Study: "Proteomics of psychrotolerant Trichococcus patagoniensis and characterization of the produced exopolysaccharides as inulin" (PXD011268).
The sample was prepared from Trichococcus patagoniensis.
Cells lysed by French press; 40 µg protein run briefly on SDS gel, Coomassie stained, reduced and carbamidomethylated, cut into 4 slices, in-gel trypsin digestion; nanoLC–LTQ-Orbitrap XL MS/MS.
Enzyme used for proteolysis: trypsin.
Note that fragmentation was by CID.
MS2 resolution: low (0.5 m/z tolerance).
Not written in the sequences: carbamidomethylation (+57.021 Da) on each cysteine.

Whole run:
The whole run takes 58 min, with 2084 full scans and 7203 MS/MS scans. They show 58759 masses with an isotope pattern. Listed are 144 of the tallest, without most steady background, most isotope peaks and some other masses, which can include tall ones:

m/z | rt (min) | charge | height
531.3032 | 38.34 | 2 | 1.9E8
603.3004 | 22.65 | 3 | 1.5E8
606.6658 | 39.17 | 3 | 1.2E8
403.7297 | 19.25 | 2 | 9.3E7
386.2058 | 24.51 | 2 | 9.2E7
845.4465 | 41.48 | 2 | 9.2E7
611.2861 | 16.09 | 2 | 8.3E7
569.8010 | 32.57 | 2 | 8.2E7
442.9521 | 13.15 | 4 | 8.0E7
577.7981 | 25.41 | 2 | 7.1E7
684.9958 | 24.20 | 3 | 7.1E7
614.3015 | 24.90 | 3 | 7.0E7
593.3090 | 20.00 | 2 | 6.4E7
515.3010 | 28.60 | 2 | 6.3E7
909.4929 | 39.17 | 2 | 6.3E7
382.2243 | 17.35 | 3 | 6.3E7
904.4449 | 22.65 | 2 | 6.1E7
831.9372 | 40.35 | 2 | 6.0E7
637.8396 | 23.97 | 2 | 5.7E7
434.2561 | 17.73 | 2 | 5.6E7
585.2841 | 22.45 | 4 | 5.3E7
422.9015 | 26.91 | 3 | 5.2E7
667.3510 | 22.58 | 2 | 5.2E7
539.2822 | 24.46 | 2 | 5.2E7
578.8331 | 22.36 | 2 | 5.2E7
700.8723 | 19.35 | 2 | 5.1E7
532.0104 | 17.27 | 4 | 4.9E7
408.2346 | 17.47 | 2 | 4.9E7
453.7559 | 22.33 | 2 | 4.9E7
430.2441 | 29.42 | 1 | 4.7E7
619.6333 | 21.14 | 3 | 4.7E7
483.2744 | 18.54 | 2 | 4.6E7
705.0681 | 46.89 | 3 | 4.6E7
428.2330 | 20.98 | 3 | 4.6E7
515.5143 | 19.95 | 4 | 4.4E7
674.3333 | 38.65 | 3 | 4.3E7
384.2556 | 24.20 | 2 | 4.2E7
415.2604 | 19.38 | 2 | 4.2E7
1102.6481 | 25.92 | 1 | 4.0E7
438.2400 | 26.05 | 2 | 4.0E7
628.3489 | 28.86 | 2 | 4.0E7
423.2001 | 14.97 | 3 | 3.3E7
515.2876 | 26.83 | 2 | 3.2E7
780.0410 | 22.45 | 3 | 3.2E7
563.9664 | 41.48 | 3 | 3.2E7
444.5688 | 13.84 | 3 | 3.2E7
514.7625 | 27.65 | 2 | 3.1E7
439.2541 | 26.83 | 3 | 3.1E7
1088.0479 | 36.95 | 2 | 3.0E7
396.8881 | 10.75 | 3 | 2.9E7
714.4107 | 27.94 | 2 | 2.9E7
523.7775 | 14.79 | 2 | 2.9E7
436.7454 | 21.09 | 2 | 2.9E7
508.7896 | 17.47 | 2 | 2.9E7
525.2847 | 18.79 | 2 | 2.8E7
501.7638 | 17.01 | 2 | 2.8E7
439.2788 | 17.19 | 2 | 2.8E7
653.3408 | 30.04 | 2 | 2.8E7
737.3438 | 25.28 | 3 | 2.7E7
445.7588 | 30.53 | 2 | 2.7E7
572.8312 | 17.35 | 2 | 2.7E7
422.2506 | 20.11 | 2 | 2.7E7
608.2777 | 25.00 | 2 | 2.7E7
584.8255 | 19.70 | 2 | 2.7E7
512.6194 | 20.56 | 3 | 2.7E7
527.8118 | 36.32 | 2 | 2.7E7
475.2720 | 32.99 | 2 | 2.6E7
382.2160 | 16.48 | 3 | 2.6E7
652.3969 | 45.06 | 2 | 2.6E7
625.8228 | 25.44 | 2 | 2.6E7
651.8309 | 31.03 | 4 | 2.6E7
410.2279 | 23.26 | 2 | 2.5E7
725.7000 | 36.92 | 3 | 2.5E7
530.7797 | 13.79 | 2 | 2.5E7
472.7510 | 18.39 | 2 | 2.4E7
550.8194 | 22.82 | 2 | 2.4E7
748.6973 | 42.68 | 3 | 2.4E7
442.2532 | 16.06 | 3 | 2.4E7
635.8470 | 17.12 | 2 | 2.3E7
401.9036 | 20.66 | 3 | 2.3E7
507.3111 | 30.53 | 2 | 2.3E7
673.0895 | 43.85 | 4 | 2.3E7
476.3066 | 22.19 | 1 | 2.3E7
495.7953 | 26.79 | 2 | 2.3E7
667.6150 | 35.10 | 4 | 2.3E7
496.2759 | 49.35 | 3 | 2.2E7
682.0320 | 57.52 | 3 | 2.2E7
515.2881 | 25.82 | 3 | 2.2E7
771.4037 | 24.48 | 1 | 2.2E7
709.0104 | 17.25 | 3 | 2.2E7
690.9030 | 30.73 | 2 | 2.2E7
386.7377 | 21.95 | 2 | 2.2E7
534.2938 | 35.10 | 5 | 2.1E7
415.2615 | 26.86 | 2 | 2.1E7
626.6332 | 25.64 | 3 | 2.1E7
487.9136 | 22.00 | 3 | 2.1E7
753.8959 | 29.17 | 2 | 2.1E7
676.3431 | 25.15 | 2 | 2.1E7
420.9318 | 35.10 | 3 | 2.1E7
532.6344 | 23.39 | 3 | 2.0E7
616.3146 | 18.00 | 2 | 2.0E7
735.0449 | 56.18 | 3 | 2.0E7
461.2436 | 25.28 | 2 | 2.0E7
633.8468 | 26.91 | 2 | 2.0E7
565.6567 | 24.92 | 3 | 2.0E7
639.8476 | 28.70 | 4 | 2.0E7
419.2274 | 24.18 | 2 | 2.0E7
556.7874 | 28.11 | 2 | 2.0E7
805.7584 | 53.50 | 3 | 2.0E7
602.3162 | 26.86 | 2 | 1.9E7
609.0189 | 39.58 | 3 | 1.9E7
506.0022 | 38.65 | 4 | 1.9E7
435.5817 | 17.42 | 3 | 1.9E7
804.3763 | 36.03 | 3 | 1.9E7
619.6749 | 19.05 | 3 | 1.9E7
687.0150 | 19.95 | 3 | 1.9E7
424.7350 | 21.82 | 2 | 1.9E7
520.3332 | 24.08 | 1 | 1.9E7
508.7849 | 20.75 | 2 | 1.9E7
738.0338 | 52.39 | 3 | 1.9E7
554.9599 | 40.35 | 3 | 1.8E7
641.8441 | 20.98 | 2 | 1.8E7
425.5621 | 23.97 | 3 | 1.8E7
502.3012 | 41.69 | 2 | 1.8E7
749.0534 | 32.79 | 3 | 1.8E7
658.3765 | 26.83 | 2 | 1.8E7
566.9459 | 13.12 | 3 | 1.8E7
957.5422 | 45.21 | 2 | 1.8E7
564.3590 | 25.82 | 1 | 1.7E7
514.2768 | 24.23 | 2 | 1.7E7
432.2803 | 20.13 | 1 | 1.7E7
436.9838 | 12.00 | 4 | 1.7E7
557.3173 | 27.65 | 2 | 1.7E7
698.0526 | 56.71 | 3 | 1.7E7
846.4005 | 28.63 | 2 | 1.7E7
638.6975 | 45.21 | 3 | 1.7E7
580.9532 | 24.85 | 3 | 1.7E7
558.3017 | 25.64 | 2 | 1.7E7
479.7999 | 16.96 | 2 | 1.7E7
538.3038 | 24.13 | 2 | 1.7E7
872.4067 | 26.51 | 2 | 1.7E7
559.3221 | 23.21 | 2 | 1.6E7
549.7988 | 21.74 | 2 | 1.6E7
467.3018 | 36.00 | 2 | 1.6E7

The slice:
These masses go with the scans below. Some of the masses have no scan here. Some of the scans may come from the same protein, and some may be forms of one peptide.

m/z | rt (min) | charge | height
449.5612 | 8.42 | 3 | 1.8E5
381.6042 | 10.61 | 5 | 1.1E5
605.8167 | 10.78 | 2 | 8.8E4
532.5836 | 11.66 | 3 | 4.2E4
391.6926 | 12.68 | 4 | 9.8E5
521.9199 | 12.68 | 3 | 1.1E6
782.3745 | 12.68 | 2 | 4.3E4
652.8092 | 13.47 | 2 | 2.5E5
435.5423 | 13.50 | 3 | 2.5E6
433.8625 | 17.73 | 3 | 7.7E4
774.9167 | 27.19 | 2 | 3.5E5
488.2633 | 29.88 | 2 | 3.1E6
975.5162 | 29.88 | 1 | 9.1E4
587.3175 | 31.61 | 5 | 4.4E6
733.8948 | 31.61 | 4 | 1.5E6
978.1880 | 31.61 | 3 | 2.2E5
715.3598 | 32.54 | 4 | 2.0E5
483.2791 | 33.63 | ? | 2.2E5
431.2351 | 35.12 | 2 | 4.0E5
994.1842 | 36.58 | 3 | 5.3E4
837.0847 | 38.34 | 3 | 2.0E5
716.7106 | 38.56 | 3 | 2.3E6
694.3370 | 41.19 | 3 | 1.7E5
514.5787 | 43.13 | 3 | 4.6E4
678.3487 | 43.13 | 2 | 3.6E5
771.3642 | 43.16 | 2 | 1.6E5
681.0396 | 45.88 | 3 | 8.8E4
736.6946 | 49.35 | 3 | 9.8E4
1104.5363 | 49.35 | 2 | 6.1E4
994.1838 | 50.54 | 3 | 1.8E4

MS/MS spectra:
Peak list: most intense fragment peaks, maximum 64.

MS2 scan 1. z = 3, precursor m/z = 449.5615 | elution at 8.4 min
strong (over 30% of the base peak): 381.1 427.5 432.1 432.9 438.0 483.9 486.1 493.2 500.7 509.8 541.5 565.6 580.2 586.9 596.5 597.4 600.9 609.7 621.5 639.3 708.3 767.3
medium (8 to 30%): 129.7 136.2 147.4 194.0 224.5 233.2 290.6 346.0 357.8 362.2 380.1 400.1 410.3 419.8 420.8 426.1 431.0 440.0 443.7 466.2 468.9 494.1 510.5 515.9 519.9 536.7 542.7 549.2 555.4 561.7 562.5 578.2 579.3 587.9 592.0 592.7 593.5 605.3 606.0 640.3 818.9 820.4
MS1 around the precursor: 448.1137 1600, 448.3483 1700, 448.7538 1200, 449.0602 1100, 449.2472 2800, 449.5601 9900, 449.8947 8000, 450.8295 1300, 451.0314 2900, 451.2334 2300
Fragment annotation: b5++ = 290.6, b3+ = 380.1, y3+ = 381.1, b7-H2O++ = 410.3, y7++ = 427.5, parent-H2O+++ = 443.7, b8++ = 483.9, b4+ = 493.2, b4+ isotope = 494.1, y9++ = 541.5, b5+ = 580.2, b10++ = 600.9, y10++ = 605.3, y5+ = 639.3, y5+ isotope = 640.3, b6+ = 708.3, y6+ = 767.3
Suggested sequence: HQNISKEEAYK [0.99]

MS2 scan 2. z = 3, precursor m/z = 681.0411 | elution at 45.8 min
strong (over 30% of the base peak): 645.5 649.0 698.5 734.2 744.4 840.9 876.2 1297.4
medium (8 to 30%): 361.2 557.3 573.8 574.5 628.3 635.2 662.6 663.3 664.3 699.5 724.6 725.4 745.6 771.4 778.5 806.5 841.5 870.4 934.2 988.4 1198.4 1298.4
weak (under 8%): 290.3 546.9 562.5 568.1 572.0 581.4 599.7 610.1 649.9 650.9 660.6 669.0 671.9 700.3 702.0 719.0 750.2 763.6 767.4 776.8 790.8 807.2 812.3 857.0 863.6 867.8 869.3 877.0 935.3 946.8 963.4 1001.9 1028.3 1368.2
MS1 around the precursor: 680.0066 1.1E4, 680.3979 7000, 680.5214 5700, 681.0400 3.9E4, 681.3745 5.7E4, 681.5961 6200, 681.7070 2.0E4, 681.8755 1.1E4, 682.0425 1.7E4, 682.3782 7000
Fragment annotation: y2+ = 290.3, y3+ = 361.2, y5-NH3+ = 557.3, y5+ = 574.5, y6-NH3+ = 628.3, y6+ = 645.5, b12++ = 649.0, b13++ = 698.5, b14-H2O++ = 725.4, b14++ = 734.2, y7+ = 744.4, y7+ isotope = 745.6, b16++ = 840.9, y16++ = 870.4, b17++ = 876.2, b18++ = 934.2, b11+ = 1198.4
Suggested sequence: TSIIFITHDLGVVANVADR [0.99]

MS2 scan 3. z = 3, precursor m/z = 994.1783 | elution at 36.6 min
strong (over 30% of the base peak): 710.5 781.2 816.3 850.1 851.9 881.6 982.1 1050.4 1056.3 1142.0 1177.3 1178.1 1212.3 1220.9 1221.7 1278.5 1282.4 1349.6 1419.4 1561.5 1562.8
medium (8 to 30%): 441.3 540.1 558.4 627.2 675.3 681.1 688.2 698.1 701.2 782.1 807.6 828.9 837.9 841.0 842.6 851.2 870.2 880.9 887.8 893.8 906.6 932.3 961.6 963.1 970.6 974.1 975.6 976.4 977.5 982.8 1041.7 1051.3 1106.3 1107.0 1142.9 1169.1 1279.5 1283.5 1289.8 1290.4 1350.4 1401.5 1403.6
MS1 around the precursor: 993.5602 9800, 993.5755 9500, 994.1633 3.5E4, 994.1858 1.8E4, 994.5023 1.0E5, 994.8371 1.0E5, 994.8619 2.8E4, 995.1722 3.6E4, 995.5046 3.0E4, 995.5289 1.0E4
Fragment annotation: y8++ = 441.3, b5+ = 540.1, y5+ = 558.4, b6+ = 627.2, y13++ = 675.3, b7+ = 698.1, b13++ = 710.5, y15++ = 781.2, b15++ = 816.3, y16-H2O++ = 841.0, y16++ = 850.1, b16++ = 851.9, b9+ = 870.2, y8+ = 881.6, y25+++ = 893.8, y17++ = 906.6, y26+++ = 932.3, y18++ = 963.1, b20++ = 1050.4, b10+ = 1056.3, y20++ = 1106.3, y21++ = 1142.0, y22++ = 1178.1, b23++ = 1212.3, y23++ = 1220.9, y12+ = 1278.5, y12+ isotope = 1279.5, b12+ = 1282.4, b12+ isotope = 1283.5, y24++ = 1289.8, y13+ = 1349.6, y13+ isotope = 1350.4, b13-H2O+ = 1401.5, b27++ = 1403.6, b13+ = 1419.4, y15+ = 1561.5
Suggested sequence: VSDTHSAATWLLHPDAPSVNPPEGIVNR [0.99]

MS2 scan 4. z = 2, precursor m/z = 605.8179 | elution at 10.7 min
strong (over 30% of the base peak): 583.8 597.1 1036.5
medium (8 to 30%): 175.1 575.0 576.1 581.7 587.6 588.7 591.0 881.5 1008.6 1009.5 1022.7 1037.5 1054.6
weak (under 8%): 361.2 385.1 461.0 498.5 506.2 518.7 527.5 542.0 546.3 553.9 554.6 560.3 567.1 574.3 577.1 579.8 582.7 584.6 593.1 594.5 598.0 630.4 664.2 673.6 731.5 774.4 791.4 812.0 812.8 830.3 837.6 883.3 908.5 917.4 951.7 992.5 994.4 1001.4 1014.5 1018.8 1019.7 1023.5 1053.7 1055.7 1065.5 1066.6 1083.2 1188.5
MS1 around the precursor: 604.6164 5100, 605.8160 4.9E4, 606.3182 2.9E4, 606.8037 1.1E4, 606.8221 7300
Fragment annotation: -
Suggested sequence: no reliable match

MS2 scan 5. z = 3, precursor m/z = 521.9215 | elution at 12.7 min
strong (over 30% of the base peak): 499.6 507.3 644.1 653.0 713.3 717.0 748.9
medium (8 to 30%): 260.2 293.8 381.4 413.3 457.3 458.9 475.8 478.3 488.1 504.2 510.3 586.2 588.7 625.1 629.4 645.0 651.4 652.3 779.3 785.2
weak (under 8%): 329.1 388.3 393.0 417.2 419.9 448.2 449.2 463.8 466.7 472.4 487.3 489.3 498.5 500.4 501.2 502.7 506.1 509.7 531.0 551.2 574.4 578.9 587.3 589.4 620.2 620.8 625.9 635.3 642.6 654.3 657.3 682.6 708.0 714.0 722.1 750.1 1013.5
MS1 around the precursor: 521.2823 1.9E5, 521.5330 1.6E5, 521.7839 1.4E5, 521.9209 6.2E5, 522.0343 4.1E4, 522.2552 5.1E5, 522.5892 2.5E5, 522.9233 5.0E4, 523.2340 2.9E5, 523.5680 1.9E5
Fragment annotation: b2+ = 260.2, b3+ = 388.3, y4+ = 417.2, b7++ = 457.3, y8++ = 458.9, y12+++ = 478.3, y5+ = 504.2, y9++ = 507.3, b8++ = 531.0, b4+ = 551.2, b9++ = 574.4, y10++ = 588.7, y6+ = 651.4, y6+ isotope = 652.3, y11++ = 653.0, y12++ = 717.0, y7+ = 779.3, b6+ = 785.2, y9+ = 1013.5
Suggested sequence: MKQYPHQFSGGQR [0.99]

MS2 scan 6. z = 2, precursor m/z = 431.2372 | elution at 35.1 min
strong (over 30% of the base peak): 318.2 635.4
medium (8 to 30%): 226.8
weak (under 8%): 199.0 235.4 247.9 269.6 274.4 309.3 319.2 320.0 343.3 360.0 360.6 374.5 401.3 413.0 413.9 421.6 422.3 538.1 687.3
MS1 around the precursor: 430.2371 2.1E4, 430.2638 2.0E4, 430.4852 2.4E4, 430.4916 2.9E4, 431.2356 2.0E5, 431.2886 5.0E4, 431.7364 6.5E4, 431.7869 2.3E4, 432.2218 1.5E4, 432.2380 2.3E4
Fragment annotation: -
Suggested sequence: no reliable match

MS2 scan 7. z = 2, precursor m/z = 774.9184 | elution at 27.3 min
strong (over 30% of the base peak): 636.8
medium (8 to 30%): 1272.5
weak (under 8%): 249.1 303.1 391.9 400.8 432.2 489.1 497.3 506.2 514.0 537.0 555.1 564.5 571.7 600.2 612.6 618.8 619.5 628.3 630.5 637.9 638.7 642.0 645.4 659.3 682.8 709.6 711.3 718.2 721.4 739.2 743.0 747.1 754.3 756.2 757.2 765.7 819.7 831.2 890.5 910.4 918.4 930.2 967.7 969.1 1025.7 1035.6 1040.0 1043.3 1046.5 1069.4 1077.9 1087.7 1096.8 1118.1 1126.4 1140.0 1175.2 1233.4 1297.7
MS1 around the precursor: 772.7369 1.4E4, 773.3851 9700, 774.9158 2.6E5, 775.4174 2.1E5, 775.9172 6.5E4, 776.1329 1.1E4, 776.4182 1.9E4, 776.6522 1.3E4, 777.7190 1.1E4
Fragment annotation: y12++ = 636.8, parent-H2O++ = 765.7, b8+ = 930.2, b9+ = 1043.3, y10+ = 1046.5, y12+ = 1272.5
Suggested sequence: YIPEQSIVINGTSK [0.99]

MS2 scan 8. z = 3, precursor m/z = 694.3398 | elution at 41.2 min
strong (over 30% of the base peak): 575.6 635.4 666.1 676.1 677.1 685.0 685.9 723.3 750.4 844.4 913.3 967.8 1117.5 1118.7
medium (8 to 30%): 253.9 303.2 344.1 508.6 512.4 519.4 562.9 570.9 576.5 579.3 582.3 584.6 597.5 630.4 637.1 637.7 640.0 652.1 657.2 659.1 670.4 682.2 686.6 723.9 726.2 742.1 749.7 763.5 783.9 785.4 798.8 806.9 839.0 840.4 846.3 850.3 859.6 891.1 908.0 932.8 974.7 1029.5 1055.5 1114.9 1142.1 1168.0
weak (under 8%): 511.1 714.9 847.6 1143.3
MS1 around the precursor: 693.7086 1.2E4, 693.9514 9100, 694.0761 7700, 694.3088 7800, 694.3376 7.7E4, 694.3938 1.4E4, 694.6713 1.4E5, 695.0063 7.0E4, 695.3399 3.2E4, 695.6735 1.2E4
Fragment annotation: b9-H2O++ = 519.4, y5+ = 635.4, b11++ = 666.1, b12-H2O++ = 714.9, b12++ = 723.9, b6+ = 726.2, y6+ = 750.4, b13-H2O++ = 763.5, y7+ = 913.3, b16++ = 967.8, b9+ = 1055.5
Suggested sequence: SEYAM(ox)KIDTLYDPPFFK [0.99]

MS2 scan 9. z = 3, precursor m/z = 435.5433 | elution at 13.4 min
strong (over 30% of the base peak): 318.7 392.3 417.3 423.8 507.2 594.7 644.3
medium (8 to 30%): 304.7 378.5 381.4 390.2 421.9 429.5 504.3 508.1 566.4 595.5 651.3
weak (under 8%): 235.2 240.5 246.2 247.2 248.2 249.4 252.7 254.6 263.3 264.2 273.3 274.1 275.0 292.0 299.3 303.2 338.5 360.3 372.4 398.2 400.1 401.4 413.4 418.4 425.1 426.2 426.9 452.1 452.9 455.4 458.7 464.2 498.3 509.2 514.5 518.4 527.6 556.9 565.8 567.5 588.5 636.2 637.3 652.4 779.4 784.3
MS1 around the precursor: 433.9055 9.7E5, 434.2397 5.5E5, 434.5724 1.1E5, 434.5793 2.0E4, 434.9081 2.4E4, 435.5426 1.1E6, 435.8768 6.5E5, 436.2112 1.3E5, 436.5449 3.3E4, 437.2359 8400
Relative to scan 5, this peptide measures about 259.13 Da lighter. Shared peaks include that scan's y4+, y5+, y6+, y7+ and y9++.
Fragment annotation: y2+ = 303.2, b5-H2O++ = 318.7, y3+ = 360.3, y7-H2O++ = 381.4, y7++ = 390.2, b6-H2O++ = 392.3, y4+ = 417.3, y4+ isotope = 418.4, parent-H2O+++ = 429.5, y5+ = 504.3, y9++ = 507.2, y6+ = 651.3, y6+ isotope = 652.4, y7+ = 779.4
Suggested sequence: QYPHQFSGGQR [0.99]

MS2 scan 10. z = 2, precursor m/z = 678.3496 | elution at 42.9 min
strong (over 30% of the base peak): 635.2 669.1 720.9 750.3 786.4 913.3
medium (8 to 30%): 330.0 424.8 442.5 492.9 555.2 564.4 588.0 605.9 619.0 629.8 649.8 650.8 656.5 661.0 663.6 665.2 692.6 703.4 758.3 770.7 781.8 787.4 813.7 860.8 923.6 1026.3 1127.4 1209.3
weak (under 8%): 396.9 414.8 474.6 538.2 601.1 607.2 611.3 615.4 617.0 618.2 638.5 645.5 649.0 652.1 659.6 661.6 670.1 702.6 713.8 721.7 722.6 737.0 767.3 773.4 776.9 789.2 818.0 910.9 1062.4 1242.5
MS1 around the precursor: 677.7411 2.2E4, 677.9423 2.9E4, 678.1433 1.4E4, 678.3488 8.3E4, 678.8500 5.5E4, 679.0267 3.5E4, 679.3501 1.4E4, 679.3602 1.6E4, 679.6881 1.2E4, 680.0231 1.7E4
Relative to scan 8, the neutral mass is about 725.31 Da lighter. Shared peaks include that scan's y5+, y6+ and y7+. Moved by the same mass: that scan's b9+ to 330.0 (b3+ here).
Fragment annotation: b3+ = 330.0, y4+ = 538.2, y9-H2O++ = 555.2, y9++ = 564.4, b5-H2O+ = 588.0, b5+ = 605.9, y5-NH3+ = 618.2, y5+ = 635.2, parent-H2O++ = 669.1, b6+ = 720.9, y6+ = 750.3, y7+ = 913.3, y8+ = 1026.3, b9+ = 1062.4, y9+ = 1127.4, b10+ = 1209.3, y10+ = 1242.5
Suggested sequence: IDTLYDPPFFK [0.99]

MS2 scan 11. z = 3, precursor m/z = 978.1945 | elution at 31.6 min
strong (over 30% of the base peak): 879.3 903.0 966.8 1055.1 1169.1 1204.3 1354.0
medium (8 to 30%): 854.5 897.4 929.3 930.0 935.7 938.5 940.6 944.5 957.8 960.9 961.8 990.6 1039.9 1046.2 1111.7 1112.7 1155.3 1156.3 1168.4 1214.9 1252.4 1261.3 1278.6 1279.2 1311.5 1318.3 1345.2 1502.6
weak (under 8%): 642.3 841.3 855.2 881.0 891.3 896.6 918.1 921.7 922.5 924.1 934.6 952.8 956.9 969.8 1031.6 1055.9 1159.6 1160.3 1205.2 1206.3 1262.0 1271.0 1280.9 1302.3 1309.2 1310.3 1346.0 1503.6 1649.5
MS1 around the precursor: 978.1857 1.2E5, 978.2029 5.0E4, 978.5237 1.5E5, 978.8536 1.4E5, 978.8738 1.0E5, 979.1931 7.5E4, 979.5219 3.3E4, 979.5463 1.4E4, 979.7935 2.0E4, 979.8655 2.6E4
Fragment annotation: y22+++ = 841.3, y7+ = 854.5, y23+++ = 879.3, y24+++ = 903.0, b17++ = 918.1, y25+++ = 940.6, y17++ = 990.6, b19++ = 1039.9, y18-H2O++ = 1046.2, y18++ = 1055.1, y19++ = 1111.7, y20-H2O++ = 1159.6, y20++ = 1168.4, y21++ = 1204.3, b22++ = 1214.9, y22++ = 1261.3, b23++ = 1278.6, y23-H2O++ = 1309.2, y23++ = 1318.3, y24++ = 1354.0, b14+ = 1502.6, b14+ isotope = 1503.6
Suggested sequence: LLANNANIEHGEILFKGEDLVHKTEK [0.99]

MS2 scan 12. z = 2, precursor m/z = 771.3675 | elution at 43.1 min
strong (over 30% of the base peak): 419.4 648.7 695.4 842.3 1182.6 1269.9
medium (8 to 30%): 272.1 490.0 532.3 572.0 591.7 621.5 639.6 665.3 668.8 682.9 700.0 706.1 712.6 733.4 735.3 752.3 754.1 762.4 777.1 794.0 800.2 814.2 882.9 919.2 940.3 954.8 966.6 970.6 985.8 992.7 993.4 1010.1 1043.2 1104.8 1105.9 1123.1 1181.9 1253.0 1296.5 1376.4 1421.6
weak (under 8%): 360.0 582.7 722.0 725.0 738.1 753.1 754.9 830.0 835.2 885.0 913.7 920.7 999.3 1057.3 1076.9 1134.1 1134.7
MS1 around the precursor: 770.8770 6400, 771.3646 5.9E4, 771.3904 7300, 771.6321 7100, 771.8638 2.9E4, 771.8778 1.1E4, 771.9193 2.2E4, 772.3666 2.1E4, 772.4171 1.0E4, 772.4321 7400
Fragment annotation: y2+ = 272.1, b3+ = 360.0, y3+ = 419.4, y4+ = 532.3, b5+ = 572.0, y10-H2O++ = 582.7, y10++ = 591.7, y11++ = 648.7, y5+ = 695.4, b7+ = 700.0, parent-H2O++ = 762.4, y6+ = 842.3, y8+ = 970.6, y10+ = 1182.6, y11+ = 1296.5
Suggested sequence: MNNPDGAFYLFPR [0.99]

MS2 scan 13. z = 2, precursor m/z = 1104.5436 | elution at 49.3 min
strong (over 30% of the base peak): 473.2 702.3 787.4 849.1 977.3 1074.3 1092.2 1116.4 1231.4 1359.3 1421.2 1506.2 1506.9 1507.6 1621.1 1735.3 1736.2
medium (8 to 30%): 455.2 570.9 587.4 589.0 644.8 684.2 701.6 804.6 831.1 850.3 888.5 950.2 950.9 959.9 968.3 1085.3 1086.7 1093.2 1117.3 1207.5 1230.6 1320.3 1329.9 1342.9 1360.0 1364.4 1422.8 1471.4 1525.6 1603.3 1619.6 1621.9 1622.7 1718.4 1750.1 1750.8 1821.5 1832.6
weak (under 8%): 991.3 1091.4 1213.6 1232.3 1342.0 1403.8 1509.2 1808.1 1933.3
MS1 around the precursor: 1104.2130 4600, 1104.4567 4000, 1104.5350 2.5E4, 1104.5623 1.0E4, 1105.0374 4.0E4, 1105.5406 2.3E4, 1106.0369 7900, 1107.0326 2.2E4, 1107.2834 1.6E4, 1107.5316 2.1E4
Fragment annotation: y4-H2O+ = 455.2, y4+ = 473.2, b6-H2O+ = 570.9, y5+ = 587.4, b6+ = 589.0, b7-H2O+ = 684.2, b7+ = 702.3, y7+ = 787.4, b8+ = 849.1, b8+ isotope = 850.3, y8+ = 888.5, y17++ = 968.3, b9+ = 977.3, b10-H2O+ = 1074.3, b10+ = 1092.2, b10+ isotope = 1093.2, y10+ = 1116.4, y10+ isotope = 1117.3, y11-H2O+ = 1213.6, y11+ = 1231.4, y11+ isotope = 1232.3, b12+ = 1320.3, y12+ = 1359.3, y13+ = 1506.9, y14+ = 1619.6, b15+ = 1621.9, b15+ isotope = 1622.7, y15+ = 1750.8, y16+ = 1821.5, b17+ = 1832.6
Suggested sequence: GSEIAMIFQDPMTSLNPTQK [0.99]

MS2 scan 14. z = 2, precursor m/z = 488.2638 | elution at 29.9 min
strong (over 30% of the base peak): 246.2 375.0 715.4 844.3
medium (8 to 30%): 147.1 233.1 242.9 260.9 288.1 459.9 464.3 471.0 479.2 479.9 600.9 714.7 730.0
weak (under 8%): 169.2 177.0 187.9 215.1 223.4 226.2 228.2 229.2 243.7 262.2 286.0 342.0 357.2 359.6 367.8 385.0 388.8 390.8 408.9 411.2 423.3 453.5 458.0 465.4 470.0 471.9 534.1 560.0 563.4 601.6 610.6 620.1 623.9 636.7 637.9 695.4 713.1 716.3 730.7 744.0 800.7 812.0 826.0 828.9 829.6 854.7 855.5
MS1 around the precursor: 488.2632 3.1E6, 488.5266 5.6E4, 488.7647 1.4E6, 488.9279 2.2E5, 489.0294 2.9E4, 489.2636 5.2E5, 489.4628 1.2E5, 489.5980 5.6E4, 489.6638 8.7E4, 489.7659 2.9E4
Fragment annotation: y1+ = 147.1, a2+ = 233.1, b2-H2O+ = 242.9, y2+ = 246.2, b2+ = 260.9, y3+ or b3+ = 375.0, b4-NH3+ = 471.0, b4-NH3+ isotope = 471.9, parent-H2O++ = 479.2, b6-NH3+ = 713.1, y6+ = 715.4, y6+ isotope = 716.3, b6+ = 730.0, y7+ = 844.3
Suggested sequence: MENILEVK [0.95]

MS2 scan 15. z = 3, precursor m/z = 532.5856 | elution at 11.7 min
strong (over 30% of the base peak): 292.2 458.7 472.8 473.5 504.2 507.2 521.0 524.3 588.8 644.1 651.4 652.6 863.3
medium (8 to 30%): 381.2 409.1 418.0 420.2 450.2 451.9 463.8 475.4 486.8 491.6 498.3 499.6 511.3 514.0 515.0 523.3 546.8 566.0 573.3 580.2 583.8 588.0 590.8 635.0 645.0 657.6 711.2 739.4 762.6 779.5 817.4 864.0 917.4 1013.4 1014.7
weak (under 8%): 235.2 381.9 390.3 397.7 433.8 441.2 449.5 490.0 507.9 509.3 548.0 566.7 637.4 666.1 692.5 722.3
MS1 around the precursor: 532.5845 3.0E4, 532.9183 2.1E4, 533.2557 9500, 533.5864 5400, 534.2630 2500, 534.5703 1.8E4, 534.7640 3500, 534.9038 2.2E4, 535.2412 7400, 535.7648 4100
Compared with scan 5, the neutral mass is about 31.99 Da heavier. The peaks in common include that scan's y5+, y6+, y7+, y8++, y9+, y9++, y10++ and y11++. Moved by the same mass, divided by the ion's charge: that scan's b2+ to 292.2, b3+ to 420.2, b6+ to 817.4, b8++ to 546.8.
Fragment annotation: b2+ = 292.2, y7++ = 390.3, b6++ = 409.1, b3+ = 420.2, y8++ = 458.7, y5+ = 504.2, y9++ = 507.2, b8++ = 546.8, y10++ = 588.8, y6+ = 651.4, y11++ = 652.6, b12++ = 711.2, y7+ = 779.5, b6+ = 817.4, y9+ = 1013.4
Suggested sequence: M(diox)KQYPHQFSGGQR [0.90]

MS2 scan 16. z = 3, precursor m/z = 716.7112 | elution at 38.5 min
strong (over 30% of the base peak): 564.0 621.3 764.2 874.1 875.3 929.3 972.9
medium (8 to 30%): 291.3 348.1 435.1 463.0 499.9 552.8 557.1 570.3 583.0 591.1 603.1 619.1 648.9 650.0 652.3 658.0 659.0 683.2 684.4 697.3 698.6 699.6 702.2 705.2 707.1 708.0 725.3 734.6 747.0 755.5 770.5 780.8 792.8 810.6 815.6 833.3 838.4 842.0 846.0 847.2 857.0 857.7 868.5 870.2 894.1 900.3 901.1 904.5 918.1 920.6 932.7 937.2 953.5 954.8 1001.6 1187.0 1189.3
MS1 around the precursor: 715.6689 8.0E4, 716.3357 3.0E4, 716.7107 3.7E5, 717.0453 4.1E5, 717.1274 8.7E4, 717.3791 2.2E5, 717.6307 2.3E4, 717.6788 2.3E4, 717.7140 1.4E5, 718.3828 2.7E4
Fragment annotation: y4+ = 348.1, y5+ = 435.1, y6+ = 564.0, y7-H2O+ = 603.1, b6+ = 619.1, y7+ = 621.3, y8-H2O+ = 702.2, b15++ = 764.2, b16++ = 792.8, y9+ = 833.3, b17++ = 857.7, b18++ or b9+ = 901.1, y10+ = 904.5, b19++ = 929.3, b20++ = 972.9, b21++ = 1001.6
Suggested sequence: GVSFDLKPGETLAIVGESGSGK [0.98]

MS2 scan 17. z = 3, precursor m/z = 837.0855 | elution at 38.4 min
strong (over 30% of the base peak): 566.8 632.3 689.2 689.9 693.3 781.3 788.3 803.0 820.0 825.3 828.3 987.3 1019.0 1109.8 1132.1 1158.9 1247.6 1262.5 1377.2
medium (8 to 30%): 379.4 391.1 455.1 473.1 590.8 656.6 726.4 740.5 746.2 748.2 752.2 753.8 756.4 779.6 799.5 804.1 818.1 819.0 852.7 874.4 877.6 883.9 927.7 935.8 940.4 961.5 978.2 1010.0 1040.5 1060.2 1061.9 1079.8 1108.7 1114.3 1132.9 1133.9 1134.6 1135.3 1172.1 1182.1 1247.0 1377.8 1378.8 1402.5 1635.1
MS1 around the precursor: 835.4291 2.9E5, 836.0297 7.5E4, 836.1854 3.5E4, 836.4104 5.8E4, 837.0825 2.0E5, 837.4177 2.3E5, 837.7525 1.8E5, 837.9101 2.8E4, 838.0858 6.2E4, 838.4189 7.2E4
Fragment annotation: y4-H2O+ = 455.1, y4+ = 473.1, y10++ = 566.8, b11++ = 632.3, b12++ = 689.2, y21+++ = 799.5, y14++ = 818.1, b15-H2O++ = 852.7, b8+ = 874.4, y16++ = 927.7, b9+ = 987.3, b18-H2O++ = 1010.0, b18++ = 1019.0, y10-H2O+ = 1114.3, b10+ = 1134.6, b21++ = 1182.1, y11+ = 1247.6, b11+ = 1262.5
Suggested sequence: IRGSEIAM(ox)IFQDPM(ox)TSLNPTQK [0.90]

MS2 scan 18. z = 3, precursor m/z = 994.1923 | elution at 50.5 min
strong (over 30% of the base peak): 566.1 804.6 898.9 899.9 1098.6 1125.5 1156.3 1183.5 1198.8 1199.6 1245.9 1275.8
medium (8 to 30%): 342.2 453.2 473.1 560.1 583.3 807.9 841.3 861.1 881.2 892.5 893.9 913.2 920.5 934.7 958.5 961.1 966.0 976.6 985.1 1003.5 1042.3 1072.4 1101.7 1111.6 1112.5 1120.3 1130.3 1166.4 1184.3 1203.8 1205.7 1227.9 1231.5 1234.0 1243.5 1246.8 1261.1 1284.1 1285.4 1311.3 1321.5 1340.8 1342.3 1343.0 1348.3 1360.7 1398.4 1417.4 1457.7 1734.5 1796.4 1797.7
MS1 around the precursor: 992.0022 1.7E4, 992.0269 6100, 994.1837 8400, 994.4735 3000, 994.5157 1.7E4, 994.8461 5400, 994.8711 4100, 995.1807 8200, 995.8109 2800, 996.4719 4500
Fragment annotation: b8+ or b17++ = 934.7, y21-H2O++ = 1072.4, a12+ or b24++ = 1275.8, y13+ = 1343.0, y27++ = 1417.4
Suggested sequence: M(ox)VVLTYPNNPTGATYTQAEVEALAAVIK [0.90]

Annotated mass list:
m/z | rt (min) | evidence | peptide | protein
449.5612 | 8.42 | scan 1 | HQNISKEEAYK | Oligopeptide transport system ATP-binding protein (A0A2T5IKZ8)
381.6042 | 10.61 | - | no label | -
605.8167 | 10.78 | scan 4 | no label | -
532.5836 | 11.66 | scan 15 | M(diox)KQYPHQFSGGQR | Oligopeptide transport system ATP-binding protein (A0A2T5IKZ8)
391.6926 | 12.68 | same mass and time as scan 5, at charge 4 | MKQYPHQFSGGQR | Oligopeptide transport system ATP-binding protein (A0A2T5IKZ8)
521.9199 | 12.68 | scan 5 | MKQYPHQFSGGQR | Oligopeptide transport system ATP-binding protein (A0A2T5IKZ8)
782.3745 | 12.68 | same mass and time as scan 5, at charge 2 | MKQYPHQFSGGQR | Oligopeptide transport system ATP-binding protein (A0A2T5IKZ8)
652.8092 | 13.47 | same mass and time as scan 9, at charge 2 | QYPHQFSGGQR | Oligopeptide transport system ATP-binding protein (A0A2T5IKZ8)
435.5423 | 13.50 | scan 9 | QYPHQFSGGQR | Oligopeptide transport system ATP-binding protein (A0A2T5IKZ8)
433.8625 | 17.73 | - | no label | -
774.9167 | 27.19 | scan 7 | YIPEQSIVINGTSK | Aminotransferase (A0A2T5I8U2)
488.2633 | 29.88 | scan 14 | MENILEVK | Oligopeptide transport system ATP-binding protein (A0A2T5IKZ8)
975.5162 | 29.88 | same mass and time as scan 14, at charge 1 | MENILEVK | Oligopeptide transport system ATP-binding protein (A0A2T5IKZ8)
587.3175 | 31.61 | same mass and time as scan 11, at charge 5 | LLANNANIEHGEILFKGEDLVHKTEK | Oligopeptide transport system ATP-binding protein (A0A2T5IKZ8)
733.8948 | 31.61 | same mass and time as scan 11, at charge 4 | LLANNANIEHGEILFKGEDLVHKTEK | Oligopeptide transport system ATP-binding protein (A0A2T5IKZ8)
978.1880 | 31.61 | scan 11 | LLANNANIEHGEILFKGEDLVHKTEK | Oligopeptide transport system ATP-binding protein (A0A2T5IKZ8)
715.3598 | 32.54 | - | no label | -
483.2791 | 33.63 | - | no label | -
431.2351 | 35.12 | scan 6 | no label | -
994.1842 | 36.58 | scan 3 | VSDTHSAATWLLHPDAPSVNPPEGIVNR | Oligopeptide transport system ATP-binding protein (A0A2T5IKZ8)
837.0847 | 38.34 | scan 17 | IRGSEIAM(ox)IFQDPM(ox)TSLNPTQK | Oligopeptide transport system ATP-binding protein (A0A2T5IKZ8)
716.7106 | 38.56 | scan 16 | GVSFDLKPGETLAIVGESGSGK | Oligopeptide transport system ATP-binding protein (A0A2T5IKZ8)
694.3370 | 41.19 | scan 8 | SEYAM(ox)KIDTLYDPPFFK | Oligopeptide transport system ATP-binding protein (A0A2T5IKZ8)
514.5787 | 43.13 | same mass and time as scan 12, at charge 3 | MNNPDGAFYLFPR | Aminotransferase (A0A2T5I8U2)
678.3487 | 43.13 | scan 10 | IDTLYDPPFFK | Oligopeptide transport system ATP-binding protein (A0A2T5IKZ8)
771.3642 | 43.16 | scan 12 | MNNPDGAFYLFPR | Aminotransferase (A0A2T5I8U2)
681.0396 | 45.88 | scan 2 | TSIIFITHDLGVVANVADR | Oligopeptide transport system ATP-binding protein (A0A2T5IKZ8)
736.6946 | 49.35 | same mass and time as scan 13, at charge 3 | GSEIAMIFQDPMTSLNPTQK | Oligopeptide transport system ATP-binding protein (A0A2T5IKZ8)
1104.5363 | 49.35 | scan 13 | GSEIAMIFQDPMTSLNPTQK | Oligopeptide transport system ATP-binding protein (A0A2T5IKZ8)
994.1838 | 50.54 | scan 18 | M(ox)VVLTYPNNPTGATYTQAEVEALAAVIK | Aminotransferase (A0A2T5I8U2)

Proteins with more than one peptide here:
- Scans 1, 2, 3, 5, 8, 9, 10, 11, 13, 14, 15, 16 and 17: 12 peptides of Oligopeptide transport system ATP-binding protein (C8U37_10837, A0A2T5IKZ8). These scans cover residues 1-8, 26-47, 57-82, 87-108, 120-130, 148-160, 206-224 and 290-334 of its 381 residues.
- Scans 7, 12 and 18: 3 peptides of Aminotransferase (C8U37_1308, A0A2T5I8U2). These scans cover residues 166-193, 220-233 and 310-322 of its 388 residues.